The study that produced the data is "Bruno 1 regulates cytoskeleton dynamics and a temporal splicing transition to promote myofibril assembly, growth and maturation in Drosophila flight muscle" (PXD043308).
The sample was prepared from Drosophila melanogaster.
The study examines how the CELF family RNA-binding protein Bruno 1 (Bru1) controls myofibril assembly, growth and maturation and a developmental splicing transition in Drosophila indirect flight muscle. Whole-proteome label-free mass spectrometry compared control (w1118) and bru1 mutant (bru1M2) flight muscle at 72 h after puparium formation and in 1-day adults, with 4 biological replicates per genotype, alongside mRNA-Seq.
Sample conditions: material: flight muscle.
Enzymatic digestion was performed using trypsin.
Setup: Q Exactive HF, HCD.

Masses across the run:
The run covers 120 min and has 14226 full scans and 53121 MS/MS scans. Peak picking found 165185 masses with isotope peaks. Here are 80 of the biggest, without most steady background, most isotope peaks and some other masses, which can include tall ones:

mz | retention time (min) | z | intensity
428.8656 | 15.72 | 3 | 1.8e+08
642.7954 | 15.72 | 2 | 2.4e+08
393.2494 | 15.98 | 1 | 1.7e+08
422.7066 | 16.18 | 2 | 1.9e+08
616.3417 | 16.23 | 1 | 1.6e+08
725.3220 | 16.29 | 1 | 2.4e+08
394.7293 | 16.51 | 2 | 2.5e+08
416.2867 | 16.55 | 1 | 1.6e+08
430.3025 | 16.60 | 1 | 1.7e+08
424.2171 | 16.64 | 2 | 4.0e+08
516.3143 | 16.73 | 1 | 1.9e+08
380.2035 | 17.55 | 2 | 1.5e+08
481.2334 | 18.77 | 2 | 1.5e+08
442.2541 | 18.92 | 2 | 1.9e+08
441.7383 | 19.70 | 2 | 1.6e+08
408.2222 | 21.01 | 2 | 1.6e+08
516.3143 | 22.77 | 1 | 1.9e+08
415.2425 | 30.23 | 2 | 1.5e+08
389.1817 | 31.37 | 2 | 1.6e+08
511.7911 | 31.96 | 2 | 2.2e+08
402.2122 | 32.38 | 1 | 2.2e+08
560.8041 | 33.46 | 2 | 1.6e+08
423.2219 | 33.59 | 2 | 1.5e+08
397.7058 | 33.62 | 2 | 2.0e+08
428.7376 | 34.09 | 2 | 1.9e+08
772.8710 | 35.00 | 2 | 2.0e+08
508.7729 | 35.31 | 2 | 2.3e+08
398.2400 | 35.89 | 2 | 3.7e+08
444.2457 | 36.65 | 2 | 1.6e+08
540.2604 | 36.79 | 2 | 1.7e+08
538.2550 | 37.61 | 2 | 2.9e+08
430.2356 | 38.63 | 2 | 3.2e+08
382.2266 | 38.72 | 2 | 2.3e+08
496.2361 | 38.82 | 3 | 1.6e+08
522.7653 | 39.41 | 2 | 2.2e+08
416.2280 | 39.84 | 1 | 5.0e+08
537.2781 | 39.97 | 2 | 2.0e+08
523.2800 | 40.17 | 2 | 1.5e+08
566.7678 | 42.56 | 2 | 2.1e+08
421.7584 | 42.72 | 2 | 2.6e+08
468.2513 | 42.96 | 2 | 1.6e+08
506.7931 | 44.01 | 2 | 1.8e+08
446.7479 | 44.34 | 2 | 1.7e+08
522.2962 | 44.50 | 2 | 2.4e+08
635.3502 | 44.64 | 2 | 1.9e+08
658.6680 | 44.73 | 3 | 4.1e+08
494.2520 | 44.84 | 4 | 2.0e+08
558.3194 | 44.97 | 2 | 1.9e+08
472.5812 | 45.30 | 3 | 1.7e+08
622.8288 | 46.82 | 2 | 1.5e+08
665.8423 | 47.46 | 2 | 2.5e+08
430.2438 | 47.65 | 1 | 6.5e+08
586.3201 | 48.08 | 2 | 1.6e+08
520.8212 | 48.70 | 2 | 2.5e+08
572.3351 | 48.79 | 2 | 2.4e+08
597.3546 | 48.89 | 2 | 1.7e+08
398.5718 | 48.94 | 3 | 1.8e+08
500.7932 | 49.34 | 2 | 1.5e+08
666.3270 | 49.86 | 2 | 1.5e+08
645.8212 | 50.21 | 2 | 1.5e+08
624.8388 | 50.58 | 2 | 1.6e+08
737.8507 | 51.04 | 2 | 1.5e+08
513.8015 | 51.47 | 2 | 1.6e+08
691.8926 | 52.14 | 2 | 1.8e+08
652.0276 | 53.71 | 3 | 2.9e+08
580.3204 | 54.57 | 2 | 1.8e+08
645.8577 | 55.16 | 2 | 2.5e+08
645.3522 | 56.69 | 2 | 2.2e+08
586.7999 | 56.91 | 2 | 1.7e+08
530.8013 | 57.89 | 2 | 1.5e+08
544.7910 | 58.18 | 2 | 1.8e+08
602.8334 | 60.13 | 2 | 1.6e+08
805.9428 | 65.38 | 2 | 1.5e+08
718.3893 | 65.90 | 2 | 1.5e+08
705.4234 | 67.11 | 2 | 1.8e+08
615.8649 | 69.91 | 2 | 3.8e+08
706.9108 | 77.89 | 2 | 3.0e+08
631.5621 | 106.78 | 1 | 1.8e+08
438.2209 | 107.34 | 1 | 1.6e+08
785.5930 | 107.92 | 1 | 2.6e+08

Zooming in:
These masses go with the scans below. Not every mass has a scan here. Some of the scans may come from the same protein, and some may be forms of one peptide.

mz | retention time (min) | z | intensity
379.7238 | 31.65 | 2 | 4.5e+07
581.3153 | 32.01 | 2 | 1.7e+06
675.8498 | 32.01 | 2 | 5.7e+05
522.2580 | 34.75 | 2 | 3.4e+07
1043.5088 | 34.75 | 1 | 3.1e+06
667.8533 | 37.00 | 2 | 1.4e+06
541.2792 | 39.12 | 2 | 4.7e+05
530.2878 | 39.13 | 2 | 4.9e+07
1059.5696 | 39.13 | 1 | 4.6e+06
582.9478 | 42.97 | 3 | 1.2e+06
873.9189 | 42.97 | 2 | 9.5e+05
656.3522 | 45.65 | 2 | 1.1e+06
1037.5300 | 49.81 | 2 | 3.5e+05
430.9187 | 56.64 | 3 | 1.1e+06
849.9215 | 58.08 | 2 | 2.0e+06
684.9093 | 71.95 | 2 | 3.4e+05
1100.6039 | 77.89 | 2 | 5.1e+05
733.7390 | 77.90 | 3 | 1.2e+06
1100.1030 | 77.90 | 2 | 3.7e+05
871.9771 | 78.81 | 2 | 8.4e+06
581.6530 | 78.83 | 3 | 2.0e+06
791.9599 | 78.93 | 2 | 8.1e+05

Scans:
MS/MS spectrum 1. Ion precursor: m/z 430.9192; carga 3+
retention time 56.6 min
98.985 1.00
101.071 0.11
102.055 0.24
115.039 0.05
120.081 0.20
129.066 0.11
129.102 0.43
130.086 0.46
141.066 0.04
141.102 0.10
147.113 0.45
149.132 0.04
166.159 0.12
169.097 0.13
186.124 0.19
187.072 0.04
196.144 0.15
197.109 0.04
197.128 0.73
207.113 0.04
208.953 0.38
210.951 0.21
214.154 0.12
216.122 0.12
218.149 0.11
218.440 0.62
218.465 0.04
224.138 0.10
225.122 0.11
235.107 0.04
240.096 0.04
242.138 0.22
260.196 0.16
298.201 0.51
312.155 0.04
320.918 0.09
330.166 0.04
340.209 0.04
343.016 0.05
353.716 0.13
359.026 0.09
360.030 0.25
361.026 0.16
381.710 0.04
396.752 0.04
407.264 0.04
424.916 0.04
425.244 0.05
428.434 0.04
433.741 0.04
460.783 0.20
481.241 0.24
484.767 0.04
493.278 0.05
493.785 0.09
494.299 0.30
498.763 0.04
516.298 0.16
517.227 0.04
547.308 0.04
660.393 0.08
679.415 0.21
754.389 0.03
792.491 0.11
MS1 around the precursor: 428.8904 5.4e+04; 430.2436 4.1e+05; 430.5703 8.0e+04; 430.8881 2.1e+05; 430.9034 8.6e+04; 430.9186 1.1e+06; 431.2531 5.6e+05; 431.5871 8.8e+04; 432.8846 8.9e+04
Fragment ions: 101.071 (a1+) | 102.055 (immonium E) | 120.081 (immonium F) | 129.102 (y1-H2O+) | 130.086 (y1-NH3+) | 147.113 (y1+) | 214.154 (a2+) | 224.138 (b2-H2O+) | 225.122 (b2-NH3+) | 260.196 (y2+) | 340.209 (y5++) | 396.752 (y6++) | 407.264 (y3+) | 424.916 (precursor-H2O+++) | 425.244 (precursor-NH3+++) | 433.741 (b8-H2O++) | 460.783 (y8++) | 481.241 (b5-H2O+) | 494.299 (y4+) | 516.298 (y9-H2O++) | 679.415 (y5+) | 792.491 (y6+)
Assignment: QLEGALK[+57.0215]SFLK
Certainty: highly likely, 90%
Could also be: -
Protein: ATP synthase subunit O, mitochondrial (ATPsynO, Q24439)

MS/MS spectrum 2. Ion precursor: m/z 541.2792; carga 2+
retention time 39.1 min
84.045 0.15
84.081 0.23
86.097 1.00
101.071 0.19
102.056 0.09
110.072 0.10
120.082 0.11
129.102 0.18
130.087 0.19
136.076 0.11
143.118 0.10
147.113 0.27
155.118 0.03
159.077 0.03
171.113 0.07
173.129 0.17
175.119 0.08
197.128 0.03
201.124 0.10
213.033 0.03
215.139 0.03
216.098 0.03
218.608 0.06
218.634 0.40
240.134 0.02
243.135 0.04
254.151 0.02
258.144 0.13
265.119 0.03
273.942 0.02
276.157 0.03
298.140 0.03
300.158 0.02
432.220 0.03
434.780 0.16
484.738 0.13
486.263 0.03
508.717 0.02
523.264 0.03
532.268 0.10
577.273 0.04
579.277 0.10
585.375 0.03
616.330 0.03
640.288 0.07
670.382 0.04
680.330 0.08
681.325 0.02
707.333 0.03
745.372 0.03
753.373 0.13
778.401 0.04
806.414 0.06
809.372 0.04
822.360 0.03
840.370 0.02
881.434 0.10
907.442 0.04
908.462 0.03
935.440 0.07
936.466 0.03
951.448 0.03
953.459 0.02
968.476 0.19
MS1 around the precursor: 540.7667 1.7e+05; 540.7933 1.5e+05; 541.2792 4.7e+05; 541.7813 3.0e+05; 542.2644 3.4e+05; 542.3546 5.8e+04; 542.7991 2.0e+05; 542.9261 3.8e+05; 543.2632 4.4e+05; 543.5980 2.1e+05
Fragment ions: 84.045 (immonium E-H2O) | 84.081 (immonium K-NH3) | 86.097 (immonium L/I) | 101.071 (immonium Q) | 102.056 (immonium E) | 129.102 (y1-H2O+) | 130.087 (y1-NH3+) | 147.113 (y1+) | 173.129 (a2+) | 201.124 (b2+) | 216.098 (int. SQ) | 243.135 (y4-H2O++) | 258.144 (y2-H2O+) | 276.157 (y2+) | 432.220 (y7-H2O++) | 484.738 (y8++) | 486.263 (y4-NH3+) | 532.268 (precursor-H2O++) | 579.277 (b5+) | 640.288 (y5+) | 707.333 (b6+) | 753.373 (y6+) | 806.414 (b7+) | 881.434 (y7+) | 935.440 (b8+) | 951.448 (y8-NH3+) | 968.476 (y8+)
Assignment: LSQLDQVEK with a sodium ion in place of a proton (+21.982 Da) (unlocalised)
Certainty: highly likely, 90%
Could also be: -
Protein: ATP synthase subunit O, mitochondrial (ATPsynO, Q24439)

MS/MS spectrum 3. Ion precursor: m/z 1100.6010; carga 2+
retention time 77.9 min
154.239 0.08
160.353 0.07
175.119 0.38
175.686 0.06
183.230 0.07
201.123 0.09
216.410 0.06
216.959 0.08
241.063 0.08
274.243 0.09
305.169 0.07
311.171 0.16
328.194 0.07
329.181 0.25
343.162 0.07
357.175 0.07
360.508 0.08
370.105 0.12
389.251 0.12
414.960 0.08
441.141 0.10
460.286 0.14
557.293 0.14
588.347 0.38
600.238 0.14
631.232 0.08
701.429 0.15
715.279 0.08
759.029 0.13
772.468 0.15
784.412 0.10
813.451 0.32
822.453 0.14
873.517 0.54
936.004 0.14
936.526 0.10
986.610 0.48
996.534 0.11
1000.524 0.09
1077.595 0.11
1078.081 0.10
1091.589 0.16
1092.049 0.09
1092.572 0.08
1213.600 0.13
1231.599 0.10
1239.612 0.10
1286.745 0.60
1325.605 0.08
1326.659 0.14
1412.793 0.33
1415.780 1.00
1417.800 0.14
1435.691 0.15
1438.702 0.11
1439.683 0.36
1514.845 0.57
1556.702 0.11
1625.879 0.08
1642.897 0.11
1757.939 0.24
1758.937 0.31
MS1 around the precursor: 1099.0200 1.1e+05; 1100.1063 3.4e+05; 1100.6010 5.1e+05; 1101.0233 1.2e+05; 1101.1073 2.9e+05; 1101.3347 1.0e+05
Fragment ions: 175.119 (y1+) | 201.123 (b2+) | 311.171 (b3-H2O+) | 329.181 (b3+) | 343.162 (int. DQV) | 357.175 (int. QLD) | 389.251 (y3+) | 460.286 (y4+) | 557.293 (b5+) | 588.347 (y5+) | 701.429 (y6+) | 772.468 (y7+) | 784.412 (b7+) | 813.451 (y14-H2O++) | 822.453 (y14++) | 873.517 (y8+) | 986.610 (y9+) | 1000.524 (y17++) | 1091.589 (precursor-H2O++) | 1625.879 (y14-H2O+) | 1758.937 (y15+)
Assignment: LSQLDQVEK[+58.0055]DLTALQATIR
Certainty: more likely than not, 70%
Could also be: -
Protein: ATP synthase subunit O, mitochondrial (ATPsynO, Q24439), if the peptide is right

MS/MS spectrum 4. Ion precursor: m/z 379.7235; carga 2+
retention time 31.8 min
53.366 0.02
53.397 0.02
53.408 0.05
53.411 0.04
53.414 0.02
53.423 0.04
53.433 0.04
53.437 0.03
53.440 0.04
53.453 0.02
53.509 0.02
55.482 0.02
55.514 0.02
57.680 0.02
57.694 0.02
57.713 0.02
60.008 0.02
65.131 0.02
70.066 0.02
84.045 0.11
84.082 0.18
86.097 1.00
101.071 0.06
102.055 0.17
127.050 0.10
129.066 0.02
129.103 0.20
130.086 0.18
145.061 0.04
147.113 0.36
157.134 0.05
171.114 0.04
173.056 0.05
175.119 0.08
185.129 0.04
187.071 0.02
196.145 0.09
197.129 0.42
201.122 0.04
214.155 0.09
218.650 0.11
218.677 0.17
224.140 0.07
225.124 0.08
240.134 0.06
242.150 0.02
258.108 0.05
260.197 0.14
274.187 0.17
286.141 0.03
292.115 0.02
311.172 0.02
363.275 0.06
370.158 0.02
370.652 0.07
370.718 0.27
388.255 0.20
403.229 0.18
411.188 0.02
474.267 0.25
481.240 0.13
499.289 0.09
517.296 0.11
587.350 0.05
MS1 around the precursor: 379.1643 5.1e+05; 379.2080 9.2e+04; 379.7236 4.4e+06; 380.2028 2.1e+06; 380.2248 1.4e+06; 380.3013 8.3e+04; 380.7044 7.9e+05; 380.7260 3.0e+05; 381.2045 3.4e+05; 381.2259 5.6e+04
Fragment ions: 84.045 (immonium E-H2O) | 84.082 (immonium K-NH3) | 86.097 (immonium L/I) | 101.071 (a1+) | 102.055 (immonium E) | 129.066 (int. GA) | 129.103 (y1-H2O+) | 130.086 (y1-NH3+) | 147.113 (y1+) | 157.134 (int. AL-CO) | 185.129 (int. AL) | 187.071 (int. EG) | 214.155 (a2+) | 224.140 (b2-H2O+) | 225.124 (b2-NH3+) | 242.150 (b2+) | 258.108 (int. EGA) | 260.197 (y2+) | 370.718 (precursor-H2O++) | 388.255 (y4+) | 411.188 (b4-NH3+) | 481.240 (b5-H2O+) | 499.289 (y5-H2O+) | 517.296 (y5+)
Assignment: QLEGALK
Certainty: more likely than not, 75%
Could also be: -
Protein: ATP synthase subunit O, mitochondrial (ATPsynO, Q24439), if the peptide is right
Probable co-eluting peptide: GDLAEVR, 2+, precursor 380.20. Ions: 173.056 (b2+) | 175.119 (y1+) | 274.187 (y2+) | 286.141 (b3+) | 403.229 (y3+) | 474.267 (y4+) | 587.350 (y5+)

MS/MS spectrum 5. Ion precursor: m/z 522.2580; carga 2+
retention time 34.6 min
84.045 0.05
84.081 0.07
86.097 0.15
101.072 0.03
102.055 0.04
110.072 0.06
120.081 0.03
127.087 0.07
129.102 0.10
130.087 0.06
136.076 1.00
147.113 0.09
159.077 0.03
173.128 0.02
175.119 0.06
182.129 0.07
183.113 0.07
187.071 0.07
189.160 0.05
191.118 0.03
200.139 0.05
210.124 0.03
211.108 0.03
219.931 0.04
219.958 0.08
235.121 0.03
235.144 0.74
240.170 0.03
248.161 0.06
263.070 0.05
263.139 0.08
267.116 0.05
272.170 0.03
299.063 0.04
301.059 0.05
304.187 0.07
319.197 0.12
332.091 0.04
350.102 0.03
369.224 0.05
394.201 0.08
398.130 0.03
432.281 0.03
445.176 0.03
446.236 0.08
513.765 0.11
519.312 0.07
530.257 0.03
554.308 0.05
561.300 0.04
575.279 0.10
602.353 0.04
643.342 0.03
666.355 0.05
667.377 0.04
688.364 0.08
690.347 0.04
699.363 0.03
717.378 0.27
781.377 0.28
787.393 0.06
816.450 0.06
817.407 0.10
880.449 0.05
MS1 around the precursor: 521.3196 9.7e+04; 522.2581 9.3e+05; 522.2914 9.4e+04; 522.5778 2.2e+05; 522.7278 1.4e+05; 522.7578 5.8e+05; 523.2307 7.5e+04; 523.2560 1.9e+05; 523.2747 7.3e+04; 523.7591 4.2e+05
Fragment ions: 84.081 (immonium K-NH3) | 86.097 (immonium L/I) | 129.102 (y1-H2O+) | 130.087 (y1-NH3+) | 136.076 (immonium Y) | 147.113 (y1+) | 235.144 (a2+) | 248.161 (y2+) | 263.070 (int. DM[+15.9949]) | 263.139 (b2+) | 319.197 (y3+) | 332.091 (int. DM[+15.9949]S-H2O) | 350.102 (int. DM[+15.9949]S) | 432.281 (y4+) | 519.312 (y5+) | 602.353 (y6-CH4SO+) | 666.355 (y6+) | 717.378 (y7-CH4SO+) | 781.377 (y7+) | 816.450 (y8-CH4SO+) | 880.449 (y8+)
Assignment: YVDM[+15.9949]SIATK
Certainty: almost certain, 99%
Could also be: -
Protein: ATP synthase subunit O, mitochondrial (ATPsynO, Q24439)

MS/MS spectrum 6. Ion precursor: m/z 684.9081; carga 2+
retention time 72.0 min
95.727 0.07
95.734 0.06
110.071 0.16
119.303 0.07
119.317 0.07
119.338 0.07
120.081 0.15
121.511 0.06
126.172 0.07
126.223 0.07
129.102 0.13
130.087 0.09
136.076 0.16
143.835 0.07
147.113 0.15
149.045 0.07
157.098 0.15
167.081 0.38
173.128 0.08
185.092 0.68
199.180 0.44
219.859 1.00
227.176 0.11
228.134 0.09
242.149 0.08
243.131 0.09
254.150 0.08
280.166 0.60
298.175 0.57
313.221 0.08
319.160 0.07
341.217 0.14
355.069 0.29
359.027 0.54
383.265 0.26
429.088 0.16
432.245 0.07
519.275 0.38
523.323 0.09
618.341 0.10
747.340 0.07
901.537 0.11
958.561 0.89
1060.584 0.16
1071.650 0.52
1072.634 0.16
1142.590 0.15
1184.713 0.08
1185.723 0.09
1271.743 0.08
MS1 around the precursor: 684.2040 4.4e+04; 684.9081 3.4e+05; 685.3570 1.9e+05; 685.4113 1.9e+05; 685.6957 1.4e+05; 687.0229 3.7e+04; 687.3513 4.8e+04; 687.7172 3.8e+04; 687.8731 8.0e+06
Fragment ions: 129.102 (y1-H2O+) | 130.087 (y1-NH3+) | 147.113 (y1+) | 157.098 (a2+) | 167.081 (b2-H2O+) | 185.092 (b2+) | 199.180 (int. II-CO) | 227.176 (int. II) | 228.134 (int. IGG) | 280.166 (b3-H2O+) | 298.175 (b3+) | 319.160 (y3+) | 341.217 (int. IIGG) | 383.265 (int. GLIV) | 432.245 (y4+) | 519.275 (y5+) | 618.341 (y6+) | 901.537 (y9+) | 958.561 (y10+) | 1071.650 (y11+) | 1184.713 (y12+) | 1185.723 (y12+ isotope) | 1271.743 (y13+)
Assignment: PSIIGGLIVSIGDK
Certainty: almost certain, 99%
Could also be: -
Protein: ATP synthase subunit O, mitochondrial (ATPsynO, Q24439)

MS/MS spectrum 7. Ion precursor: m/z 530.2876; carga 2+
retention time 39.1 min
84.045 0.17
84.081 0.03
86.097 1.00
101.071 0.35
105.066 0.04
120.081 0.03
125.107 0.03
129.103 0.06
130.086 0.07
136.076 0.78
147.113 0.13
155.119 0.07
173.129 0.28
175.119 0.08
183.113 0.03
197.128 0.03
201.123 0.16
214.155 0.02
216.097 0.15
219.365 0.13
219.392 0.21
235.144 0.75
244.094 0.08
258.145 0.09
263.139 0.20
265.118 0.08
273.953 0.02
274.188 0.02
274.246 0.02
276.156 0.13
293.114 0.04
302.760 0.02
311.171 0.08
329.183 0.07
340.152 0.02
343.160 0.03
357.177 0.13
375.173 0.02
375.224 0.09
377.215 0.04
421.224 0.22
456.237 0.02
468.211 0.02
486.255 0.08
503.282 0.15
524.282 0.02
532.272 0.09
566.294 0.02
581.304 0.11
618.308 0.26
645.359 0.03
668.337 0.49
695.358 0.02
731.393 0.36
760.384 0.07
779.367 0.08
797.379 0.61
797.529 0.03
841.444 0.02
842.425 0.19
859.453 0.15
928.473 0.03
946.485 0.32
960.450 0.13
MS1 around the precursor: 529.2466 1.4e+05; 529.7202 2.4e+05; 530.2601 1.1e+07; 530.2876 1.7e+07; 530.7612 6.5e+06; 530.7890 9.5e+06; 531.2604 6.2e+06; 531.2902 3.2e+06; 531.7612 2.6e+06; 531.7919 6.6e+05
Relative to scan 2, this peptide measures about 21.98 Da lighter. Recurring here: that scan's b2+, y1+ and y2+. Shifted by that mass: scan 2's y5+ to 618.308, y6+ to 731.393, y7+ to 859.453, y8+ to 946.485.
Fragment ions: 84.045 (immonium E-H2O) | 84.081 (immonium K-NH3) | 86.097 (immonium L/I) | 101.071 (immonium Q) | 129.103 (y1-H2O+) | 130.086 (y1-NH3+) | 147.113 (y1+) | 173.129 (a2+) | 183.113 (b2-H2O+) | 201.123 (b2+) | 216.097 (int. SQ) | 244.094 (int. DQ) | 258.145 (y2-H2O+) | 276.156 (y2+) | 311.171 (b3-H2O+) | 329.183 (b3+) | 343.160 (int. DQV) | 357.177 (int. QLD) | 375.224 (y3+) | 421.224 (y7-H2O++) | 486.255 (y4-NH3+) | 503.282 (y4+) | 618.308 (y5+) | 731.393 (y6+) | 841.444 (y7-H2O+) | 842.425 (y7-NH3+) | 859.453 (y7+) | 928.473 (y8-H2O+) | 946.485 (y8+)
Assignment: LSQLDQVEK
Certainty: almost certain, 99%
Could also be: -
Protein: ATP synthase subunit O, mitochondrial (ATPsynO, Q24439)
Probable co-eluting peptide: VYESGFTTR, 2+, precursor 530.26. Ions: 175.119 (y1+) | 263.139 (b2+) | 377.215 (y3+) | 524.282 (y4+) | 581.304 (y5+) | 668.337 (y6+) | 797.379 (y7+)

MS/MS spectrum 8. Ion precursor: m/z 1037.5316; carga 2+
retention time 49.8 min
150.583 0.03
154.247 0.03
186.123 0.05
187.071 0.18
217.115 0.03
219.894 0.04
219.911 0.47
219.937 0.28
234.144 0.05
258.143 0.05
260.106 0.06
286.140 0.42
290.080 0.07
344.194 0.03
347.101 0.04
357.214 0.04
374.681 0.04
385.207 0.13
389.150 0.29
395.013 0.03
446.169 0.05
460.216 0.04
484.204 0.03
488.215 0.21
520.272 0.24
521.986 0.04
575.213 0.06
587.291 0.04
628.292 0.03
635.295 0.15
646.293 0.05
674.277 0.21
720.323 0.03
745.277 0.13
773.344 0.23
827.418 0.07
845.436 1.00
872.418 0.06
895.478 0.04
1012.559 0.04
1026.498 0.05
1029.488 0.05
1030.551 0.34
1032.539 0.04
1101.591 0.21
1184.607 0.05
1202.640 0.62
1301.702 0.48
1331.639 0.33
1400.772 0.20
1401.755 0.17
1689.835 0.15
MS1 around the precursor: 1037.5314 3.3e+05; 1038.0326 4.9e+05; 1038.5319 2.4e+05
Fragment ions: 187.071 (b2+) | 217.115 (y2-NH3+) | 234.144 (y2+) | 258.143 (a3+) | 260.106 (int. VC[+57.0215]) | 286.140 (b3+) | 290.080 (int. C[+57.0215]E) | 344.194 (y3-H2O+) | 357.214 (a4+) | 385.207 (b4+) | 389.150 (int. VC[+57.0215]E) | 488.215 (int. EVVC[+57.0215]) | 520.272 (y5+) | 635.295 (y6+) | 674.277 (b6+) | 773.344 (b7+) | 827.418 (y8-H2O+) | 845.436 (y8+) | 872.418 (b8+) | 1026.498 (b10-H2O+) | 1030.551 (y9+) | 1101.591 (y10+) | 1202.640 (y11+) | 1301.702 (y12+) | 1400.772 (y13+) | 1689.835 (y15+)
Assignment: GEVVC[+57.0215]EVVTAK[+57.0215]PLDASQSK
Certainty: more likely than not, 75%
Could also be: -
Protein: ATP synthase subunit O, mitochondrial (ATPsynO, Q24439), if the peptide is right

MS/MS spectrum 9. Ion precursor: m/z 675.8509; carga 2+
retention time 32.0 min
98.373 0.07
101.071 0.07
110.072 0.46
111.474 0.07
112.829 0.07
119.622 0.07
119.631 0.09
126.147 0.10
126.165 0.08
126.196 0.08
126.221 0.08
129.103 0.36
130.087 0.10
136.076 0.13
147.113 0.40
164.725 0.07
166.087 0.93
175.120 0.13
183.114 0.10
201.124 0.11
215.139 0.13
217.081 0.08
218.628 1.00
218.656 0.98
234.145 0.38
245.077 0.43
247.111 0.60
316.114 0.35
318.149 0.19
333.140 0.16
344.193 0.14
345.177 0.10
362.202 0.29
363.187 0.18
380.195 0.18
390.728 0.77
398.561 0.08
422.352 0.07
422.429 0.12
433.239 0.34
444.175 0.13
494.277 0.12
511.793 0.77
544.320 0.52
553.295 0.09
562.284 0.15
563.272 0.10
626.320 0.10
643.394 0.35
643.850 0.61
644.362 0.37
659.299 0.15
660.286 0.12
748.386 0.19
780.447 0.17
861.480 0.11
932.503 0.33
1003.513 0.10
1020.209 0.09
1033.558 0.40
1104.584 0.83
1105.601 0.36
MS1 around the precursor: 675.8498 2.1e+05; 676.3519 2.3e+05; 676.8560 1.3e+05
Fragment ions: 129.103 (y1-H2O+) | 130.087 (y1-NH3+) | 147.113 (y1+) | 183.114 (b2-CH4SO+) | 247.111 (b2+) | 318.149 (b3+) | 345.177 (y3-H2O+) | 363.187 (y3+) | 563.272 (y5+) | 626.320 (y11++) | 643.850 (precursor-CH4SO++) | 748.386 (y6+) | 861.480 (y7+) | 932.503 (y8+) | 1033.558 (y9+) | 1104.584 (y10+)
Assignment: VM[+15.9949]ATALK[+57.0215]EASEK
Certainty: more likely than not, 70%
Could also be: -
Protein: ATP synthase subunit O, mitochondrial (ATPsynO, Q24439), if the peptide is right

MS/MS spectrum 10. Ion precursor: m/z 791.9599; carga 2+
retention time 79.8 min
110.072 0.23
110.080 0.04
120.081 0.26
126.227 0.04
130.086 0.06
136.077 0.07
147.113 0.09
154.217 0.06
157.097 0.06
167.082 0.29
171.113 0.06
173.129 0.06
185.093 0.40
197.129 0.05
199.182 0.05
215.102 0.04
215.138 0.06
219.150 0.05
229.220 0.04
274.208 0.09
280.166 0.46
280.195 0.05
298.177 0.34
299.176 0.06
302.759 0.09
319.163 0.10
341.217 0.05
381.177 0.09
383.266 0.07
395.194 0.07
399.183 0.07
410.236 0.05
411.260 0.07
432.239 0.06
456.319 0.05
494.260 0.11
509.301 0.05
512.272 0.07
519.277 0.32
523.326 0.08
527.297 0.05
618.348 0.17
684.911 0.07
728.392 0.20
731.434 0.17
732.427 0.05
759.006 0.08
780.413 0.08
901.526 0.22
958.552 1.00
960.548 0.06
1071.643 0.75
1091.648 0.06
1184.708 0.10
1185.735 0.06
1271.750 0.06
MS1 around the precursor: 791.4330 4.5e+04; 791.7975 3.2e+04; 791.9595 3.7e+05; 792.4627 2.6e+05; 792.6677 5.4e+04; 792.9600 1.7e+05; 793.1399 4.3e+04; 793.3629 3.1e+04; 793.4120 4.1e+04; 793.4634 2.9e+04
Relative to scan 6, this peptide measures about 214.10 Da heavier. Recurring here: that scan's y4+, y5+, y6+, y9+, y10+, y11+, y12+ and y13+. Moved by the same mass: scan 6's b3+ to 512.272 (b5+ here).
Fragment ions: 130.086 (y1-NH3+) | 147.113 (y1+) | 157.097 (int. PS-CO) | 167.082 (int. PS-H2O) | 171.113 (int. IG) | 185.093 (int. PS) | 215.102 (b2+) | 280.166 (int. PSI-H2O) | 298.177 (int. PSI) | 319.163 (y3+) | 341.217 (int. IIGG) | 381.177 (b4-H2O+) | 383.266 (int. GLIV) | 399.183 (b4+) | 411.260 (int. PSII) | 432.239 (y4+) | 494.260 (b5-H2O+) | 512.272 (b5+) | 519.277 (y5+) | 618.348 (y6+) | 684.911 (y14++) | 731.434 (y7+) | 901.526 (y9+) | 958.552 (y10+) | 1071.643 (y11+) | 1184.708 (y12+) | 1271.750 (y13+)
Assignment: VDPSIIGGLIVSIGDK
Certainty: almost certain, 99%
Could also be: -
Protein: ATP synthase subunit O, mitochondrial (ATPsynO, Q24439)

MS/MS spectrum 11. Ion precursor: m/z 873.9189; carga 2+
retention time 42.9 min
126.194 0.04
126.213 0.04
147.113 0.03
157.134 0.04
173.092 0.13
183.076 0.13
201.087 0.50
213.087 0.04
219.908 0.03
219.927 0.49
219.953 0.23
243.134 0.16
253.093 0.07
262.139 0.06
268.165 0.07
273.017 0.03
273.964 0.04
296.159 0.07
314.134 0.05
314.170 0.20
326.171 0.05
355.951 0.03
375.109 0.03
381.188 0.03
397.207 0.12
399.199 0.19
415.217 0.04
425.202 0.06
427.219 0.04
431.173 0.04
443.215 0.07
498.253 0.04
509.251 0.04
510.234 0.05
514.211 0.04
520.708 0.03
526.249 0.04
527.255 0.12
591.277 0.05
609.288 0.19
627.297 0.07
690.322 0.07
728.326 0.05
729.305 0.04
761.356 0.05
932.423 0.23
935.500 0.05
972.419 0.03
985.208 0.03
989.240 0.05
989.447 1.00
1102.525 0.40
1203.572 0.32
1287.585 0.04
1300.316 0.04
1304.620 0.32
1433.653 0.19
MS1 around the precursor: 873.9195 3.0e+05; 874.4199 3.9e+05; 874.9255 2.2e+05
Fragment ions: 147.113 (y1+) | 173.092 (a2+) | 183.076 (b2-H2O+) | 201.087 (b2+) | 243.134 (int. IE) | 253.093 (int. HD) | 262.139 (y2+) | 296.159 (b3-H2O+) | 314.170 (b3+) | 381.188 (y3-H2O+) | 399.199 (y3+) | 415.217 (a4+) | 425.202 (b4-H2O+) | 443.215 (b4+) | 509.251 (y4-H2O+) | 510.234 (y4-NH3+) | 526.249 (b5-H2O+) | 527.255 (y4+) | 627.297 (b6-H2O+) | 690.322 (y5+) | 761.356 (y6+) | 932.423 (y8+) | 972.419 (y9-NH3+) | 989.447 (y9+) | 1102.525 (y10+) | 1203.572 (y11+) | 1287.585 (y12-NH3+) | 1304.620 (y12+) | 1433.653 (y13+)
Assignment: EAIETTIGGNAYQHDK
Certainty: almost certain, 99%
Could also be: -
Protein: Dynein light chain Tctex-type (Dlc90F, Q94524)

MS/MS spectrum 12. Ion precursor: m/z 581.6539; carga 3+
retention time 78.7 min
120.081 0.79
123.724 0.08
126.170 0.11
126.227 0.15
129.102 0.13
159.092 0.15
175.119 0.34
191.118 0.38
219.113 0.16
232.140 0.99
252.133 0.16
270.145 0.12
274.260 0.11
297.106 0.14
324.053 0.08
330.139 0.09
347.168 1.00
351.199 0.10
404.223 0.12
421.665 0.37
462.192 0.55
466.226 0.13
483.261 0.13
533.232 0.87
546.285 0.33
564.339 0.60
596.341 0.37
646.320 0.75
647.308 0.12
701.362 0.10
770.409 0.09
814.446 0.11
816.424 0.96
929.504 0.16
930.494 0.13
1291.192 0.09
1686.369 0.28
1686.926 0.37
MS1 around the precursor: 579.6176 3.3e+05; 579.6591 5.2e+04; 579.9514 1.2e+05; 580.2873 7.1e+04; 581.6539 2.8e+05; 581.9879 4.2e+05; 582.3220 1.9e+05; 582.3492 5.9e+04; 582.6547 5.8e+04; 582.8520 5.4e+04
Fragment ions: 120.081 (immonium F) | 175.119 (y1+) | 191.118 (a2+) | 219.113 (b2+) | 232.140 (y2+) | 252.133 (int. PAT-H2O) | 270.145 (int. PAT) | 330.139 (y3-NH3+) | 347.168 (y3+) | 462.192 (y4+) | 533.232 (y5+) | 596.341 (int. PATVNL) | 646.320 (y6+) | 701.362 (b7+) | 814.446 (b8+) | 816.424 (y8+) | 929.504 (y9+)
Assignment: FAPATVNLLGLLADN[+0.9840]GR
Certainty: almost certain, 99%
Could also be: -
Protein: ATP synthase subunit O, mitochondrial (ATPsynO, Q24439)

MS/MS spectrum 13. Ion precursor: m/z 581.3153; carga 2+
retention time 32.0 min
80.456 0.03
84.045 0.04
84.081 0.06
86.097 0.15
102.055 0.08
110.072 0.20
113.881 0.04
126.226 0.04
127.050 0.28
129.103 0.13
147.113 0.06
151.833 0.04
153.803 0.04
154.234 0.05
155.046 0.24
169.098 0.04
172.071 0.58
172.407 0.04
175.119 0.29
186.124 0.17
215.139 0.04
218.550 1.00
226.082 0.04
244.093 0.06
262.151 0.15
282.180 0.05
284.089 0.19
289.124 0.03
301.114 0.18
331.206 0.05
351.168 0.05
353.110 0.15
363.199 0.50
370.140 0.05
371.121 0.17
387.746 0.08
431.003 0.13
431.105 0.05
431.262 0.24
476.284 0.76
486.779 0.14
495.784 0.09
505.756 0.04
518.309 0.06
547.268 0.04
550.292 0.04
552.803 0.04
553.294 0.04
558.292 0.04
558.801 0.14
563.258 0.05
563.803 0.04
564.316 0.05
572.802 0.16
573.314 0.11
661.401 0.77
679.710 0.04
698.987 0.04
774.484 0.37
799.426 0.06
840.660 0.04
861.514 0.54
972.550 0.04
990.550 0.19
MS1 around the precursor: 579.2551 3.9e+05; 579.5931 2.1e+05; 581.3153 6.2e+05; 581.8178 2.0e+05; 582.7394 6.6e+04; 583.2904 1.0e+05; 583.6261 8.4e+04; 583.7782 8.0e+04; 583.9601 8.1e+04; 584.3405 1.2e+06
Fragment ions: 84.045 (immonium E-H2O) | 86.097 (immonium L/I) | 102.055 (immonium E) | 155.046 (b2-NH3+) | 172.071 (b2+) | 175.119 (y1+) | 215.139 (int. IT) | 226.082 (int. NE-H2O) | 244.093 (int. NE) | 262.151 (y2+) | 284.089 (b3-NH3+) | 301.114 (b3+) | 331.206 (y5++) | 363.199 (y3+) | 370.140 (b4-H2O+) | 371.121 (b4-NH3+) | 387.746 (y6++) | 431.262 (y7++) | 476.284 (y4+) | 486.779 (y8-H2O++) | 495.784 (y8++) | 552.803 (y9++) | 572.802 (precursor-NH3++) | 661.401 (y5+) | 774.484 (y6+) | 799.426 (b7+) | 861.514 (y7+) | 972.550 (y8-H2O+) | 990.550 (y8+)
Assignment: GNESLK[+57.0215]ITSR
Certainty: highly likely, 90%
Could also be: -
Protein: ATP synthase subunit O, mitochondrial (ATPsynO, Q24439)

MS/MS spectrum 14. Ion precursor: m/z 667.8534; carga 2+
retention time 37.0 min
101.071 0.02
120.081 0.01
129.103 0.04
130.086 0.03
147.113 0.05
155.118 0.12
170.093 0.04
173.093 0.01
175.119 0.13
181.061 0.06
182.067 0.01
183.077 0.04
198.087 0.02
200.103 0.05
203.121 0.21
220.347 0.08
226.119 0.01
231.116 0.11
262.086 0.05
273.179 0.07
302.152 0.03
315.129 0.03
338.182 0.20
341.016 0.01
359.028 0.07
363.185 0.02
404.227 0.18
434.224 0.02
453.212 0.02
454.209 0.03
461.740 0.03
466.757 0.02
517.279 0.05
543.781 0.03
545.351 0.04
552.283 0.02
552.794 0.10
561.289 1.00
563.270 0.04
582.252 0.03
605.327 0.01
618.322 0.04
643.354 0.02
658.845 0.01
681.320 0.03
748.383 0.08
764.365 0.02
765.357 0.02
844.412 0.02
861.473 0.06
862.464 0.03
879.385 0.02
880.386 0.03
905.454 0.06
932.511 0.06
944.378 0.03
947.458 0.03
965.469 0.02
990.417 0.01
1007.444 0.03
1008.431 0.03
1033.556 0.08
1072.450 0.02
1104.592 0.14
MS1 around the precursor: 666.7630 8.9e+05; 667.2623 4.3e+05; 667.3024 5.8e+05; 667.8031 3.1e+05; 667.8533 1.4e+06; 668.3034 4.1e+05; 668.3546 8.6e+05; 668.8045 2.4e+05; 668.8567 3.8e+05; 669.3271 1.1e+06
Fragment ions: 129.103 (y1-H2O+) | 130.086 (y1-NH3+) | 147.113 (y1+) | 203.121 (a2+) | 231.116 (b2+) | 302.152 (b3+) | 363.185 (y3+) | 434.224 (y4+) | 466.757 (y8++) | 517.279 (y9++) | 552.794 (y10++) | 563.270 (y5+) | 618.322 (y11++) | 658.845 (precursor-H2O++) | 748.383 (y6+) | 861.473 (y7+) | 932.511 (y8+) | 1033.556 (y9+) | 1104.592 (y10+)
Assignment: VMATALK[+57.0215]EASEK
Certainty: more likely than not, 75%
Could also be: -
Protein: ATP synthase subunit O, mitochondrial (ATPsynO, Q24439), if the peptide is right

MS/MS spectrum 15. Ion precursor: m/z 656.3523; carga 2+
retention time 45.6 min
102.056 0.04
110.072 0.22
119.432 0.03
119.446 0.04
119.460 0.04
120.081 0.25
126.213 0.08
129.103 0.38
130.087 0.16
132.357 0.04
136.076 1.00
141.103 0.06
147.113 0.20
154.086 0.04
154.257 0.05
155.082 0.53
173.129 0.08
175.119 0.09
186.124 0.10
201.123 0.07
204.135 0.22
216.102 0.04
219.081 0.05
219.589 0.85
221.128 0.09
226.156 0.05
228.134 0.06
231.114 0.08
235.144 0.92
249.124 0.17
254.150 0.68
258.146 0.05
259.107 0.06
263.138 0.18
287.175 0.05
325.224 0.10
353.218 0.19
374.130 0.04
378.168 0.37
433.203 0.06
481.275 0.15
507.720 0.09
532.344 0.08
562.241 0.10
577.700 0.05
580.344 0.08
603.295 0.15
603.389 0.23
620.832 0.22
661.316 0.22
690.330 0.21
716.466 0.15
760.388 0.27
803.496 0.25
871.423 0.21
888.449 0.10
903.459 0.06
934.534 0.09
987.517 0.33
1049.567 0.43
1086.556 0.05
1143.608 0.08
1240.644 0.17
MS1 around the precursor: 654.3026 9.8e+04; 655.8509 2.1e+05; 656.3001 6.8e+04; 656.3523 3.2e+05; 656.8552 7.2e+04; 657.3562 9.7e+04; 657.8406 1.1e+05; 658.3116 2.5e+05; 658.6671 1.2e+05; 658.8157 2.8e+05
Relative to scan 5, this peptide measures about 268.19 Da heavier. Recurring here: scan 5's b2+ and y1+. Moved by the same mass: scan 5's y6+ to 934.534 (y8+ here), y7+ to 1049.567 (y9+ here).
Fragment ions: 129.103 (y1-H2O+) | 130.087 (y1-NH3+) | 136.076 (immonium Y) | 147.113 (y1+) | 235.144 (a2+) | 263.138 (b2+) | 378.168 (b3+) | 532.344 (y4+) | 603.389 (y5+) | 716.466 (y6+) | 803.496 (y7+) | 934.534 (y8+) | 1049.567 (y9+)
Assignment: YVDMSIATK[+57.0215]VK
Certainty: more likely than not, 70%
Could also be: -
Protein: ATP synthase subunit O, mitochondrial (ATPsynO, Q24439), if the peptide is right

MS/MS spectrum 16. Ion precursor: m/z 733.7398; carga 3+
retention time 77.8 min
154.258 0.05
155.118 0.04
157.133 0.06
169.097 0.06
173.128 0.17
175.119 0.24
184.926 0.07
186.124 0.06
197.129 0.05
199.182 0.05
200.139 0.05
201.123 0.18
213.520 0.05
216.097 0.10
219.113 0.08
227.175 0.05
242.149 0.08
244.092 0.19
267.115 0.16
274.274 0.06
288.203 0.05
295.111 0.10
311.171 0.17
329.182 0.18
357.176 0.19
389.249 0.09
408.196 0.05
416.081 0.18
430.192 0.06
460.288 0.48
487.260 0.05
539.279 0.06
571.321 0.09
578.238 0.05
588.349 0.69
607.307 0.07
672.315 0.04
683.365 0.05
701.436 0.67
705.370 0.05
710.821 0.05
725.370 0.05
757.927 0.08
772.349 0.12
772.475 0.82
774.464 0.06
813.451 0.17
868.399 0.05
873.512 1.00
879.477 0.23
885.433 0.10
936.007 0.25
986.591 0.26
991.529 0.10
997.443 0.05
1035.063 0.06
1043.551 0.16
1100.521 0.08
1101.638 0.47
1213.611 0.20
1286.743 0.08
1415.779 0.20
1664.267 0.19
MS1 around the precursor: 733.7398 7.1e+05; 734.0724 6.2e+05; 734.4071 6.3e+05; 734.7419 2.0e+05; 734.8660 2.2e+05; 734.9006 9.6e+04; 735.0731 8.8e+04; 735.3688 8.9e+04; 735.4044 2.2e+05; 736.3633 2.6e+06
Relative to scan 7, this peptide measures about 1139.64 Da heavier. Shared peaks include scan 7's b2+ and b3+. Moved by the same mass: scan 7's y1+ to 1286.743 (y11+ here), y2+ to 1415.779 (y12+ here).
Fragment ions: 173.128 (a2+) | 175.119 (y1+) | 186.124 (y3-H2O++) | 201.123 (b2+) | 216.097 (int. SQ) | 242.149 (int. QL) | 244.092 (int. DQ) | 288.203 (y2+) | 311.171 (b3-H2O+) | 329.182 (b3+) | 357.176 (int. QLD) | 389.249 (y3+) | 430.192 (int. EK[+57.0215]D) | 460.288 (y4+) | 539.279 (b5-H2O+) | 571.321 (y5-NH3+) | 588.349 (y5+) | 607.307 (b10++) | 701.436 (y6+) | 705.370 (b12-H2O++) | 757.927 (y13++) | 772.475 (y7+) | 813.451 (y14-NH3++) | 873.512 (y8+) | 879.477 (y15++) | 936.007 (y16++) | 986.591 (y9+) | 991.529 (y17-NH3++) | 1035.063 (y18-NH3++) | 1043.551 (y18++) | 1101.638 (y10+) | 1213.611 (b10+) | 1286.743 (y11+) | 1415.779 (y12+)
Assignment: LSQLDQVEK[+57.0215]DLTALQATIR
Certainty: highly likely, 90%
Could also be: -
Protein: ATP synthase subunit O, mitochondrial (ATPsynO, Q24439)

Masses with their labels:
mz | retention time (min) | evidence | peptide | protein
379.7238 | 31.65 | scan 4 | QLEGALK (uncertain) | ATPsynO, if the peptide is right
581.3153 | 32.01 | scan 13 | GNESLK[+57.0215]ITSR | ATPsynO
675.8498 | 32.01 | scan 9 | VM[+15.9949]ATALK[+57.0215]EASEK (uncertain) | ATPsynO, if the peptide is right
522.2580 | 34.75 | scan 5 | YVDM[+15.9949]SIATK | ATPsynO
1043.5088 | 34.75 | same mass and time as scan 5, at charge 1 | YVDM[+15.9949]SIATK | ATPsynO
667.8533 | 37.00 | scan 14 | VMATALK[+57.0215]EASEK (uncertain) | ATPsynO, if the peptide is right
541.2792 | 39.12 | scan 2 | LSQLDQVEK + a sodium ion in place of a proton (+21.982 Da) (site open) | ATPsynO
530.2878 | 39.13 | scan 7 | LSQLDQVEK | ATPsynO
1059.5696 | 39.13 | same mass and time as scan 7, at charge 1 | LSQLDQVEK | ATPsynO
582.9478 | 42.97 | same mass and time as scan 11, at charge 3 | EAIETTIGGNAYQHDK | Dlc90F
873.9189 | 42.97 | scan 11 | EAIETTIGGNAYQHDK | Dlc90F
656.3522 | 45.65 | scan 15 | YVDMSIATK[+57.0215]VK (uncertain) | ATPsynO, if the peptide is right
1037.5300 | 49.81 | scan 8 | GEVVC[+57.0215]EVVTAK[+57.0215]PLDASQSK (uncertain) | ATPsynO, if the peptide is right
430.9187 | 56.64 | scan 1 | QLEGALK[+57.0215]SFLK | ATPsynO
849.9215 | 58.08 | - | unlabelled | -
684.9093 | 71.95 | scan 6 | PSIIGGLIVSIGDK | ATPsynO
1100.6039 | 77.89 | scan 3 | LSQLDQVEK[+58.0055]DLTALQATIR (uncertain) | ATPsynO, if the peptide is right
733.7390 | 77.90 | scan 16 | LSQLDQVEK[+57.0215]DLTALQATIR | ATPsynO
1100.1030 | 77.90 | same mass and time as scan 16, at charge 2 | LSQLDQVEK[+57.0215]DLTALQATIR | ATPsynO
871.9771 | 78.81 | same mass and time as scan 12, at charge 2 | FAPATVNLLGLLADN[+0.9840]GR | ATPsynO
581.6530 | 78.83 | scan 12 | FAPATVNLLGLLADN[+0.9840]GR | ATPsynO
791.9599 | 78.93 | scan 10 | VDPSIIGGLIVSIGDK | ATPsynO

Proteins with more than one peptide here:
- Scans 1, 2, 5, 6, 7, 10, 12, 13 and 16: 8 peptides of ATP synthase subunit O, mitochondrial (ATPsynO, Q24439). These scans cover residues 47-65, 97-113 and 152-197 of its 209 residues. Scans 3, 4, 8, 9, 14 and 15 may belong here too.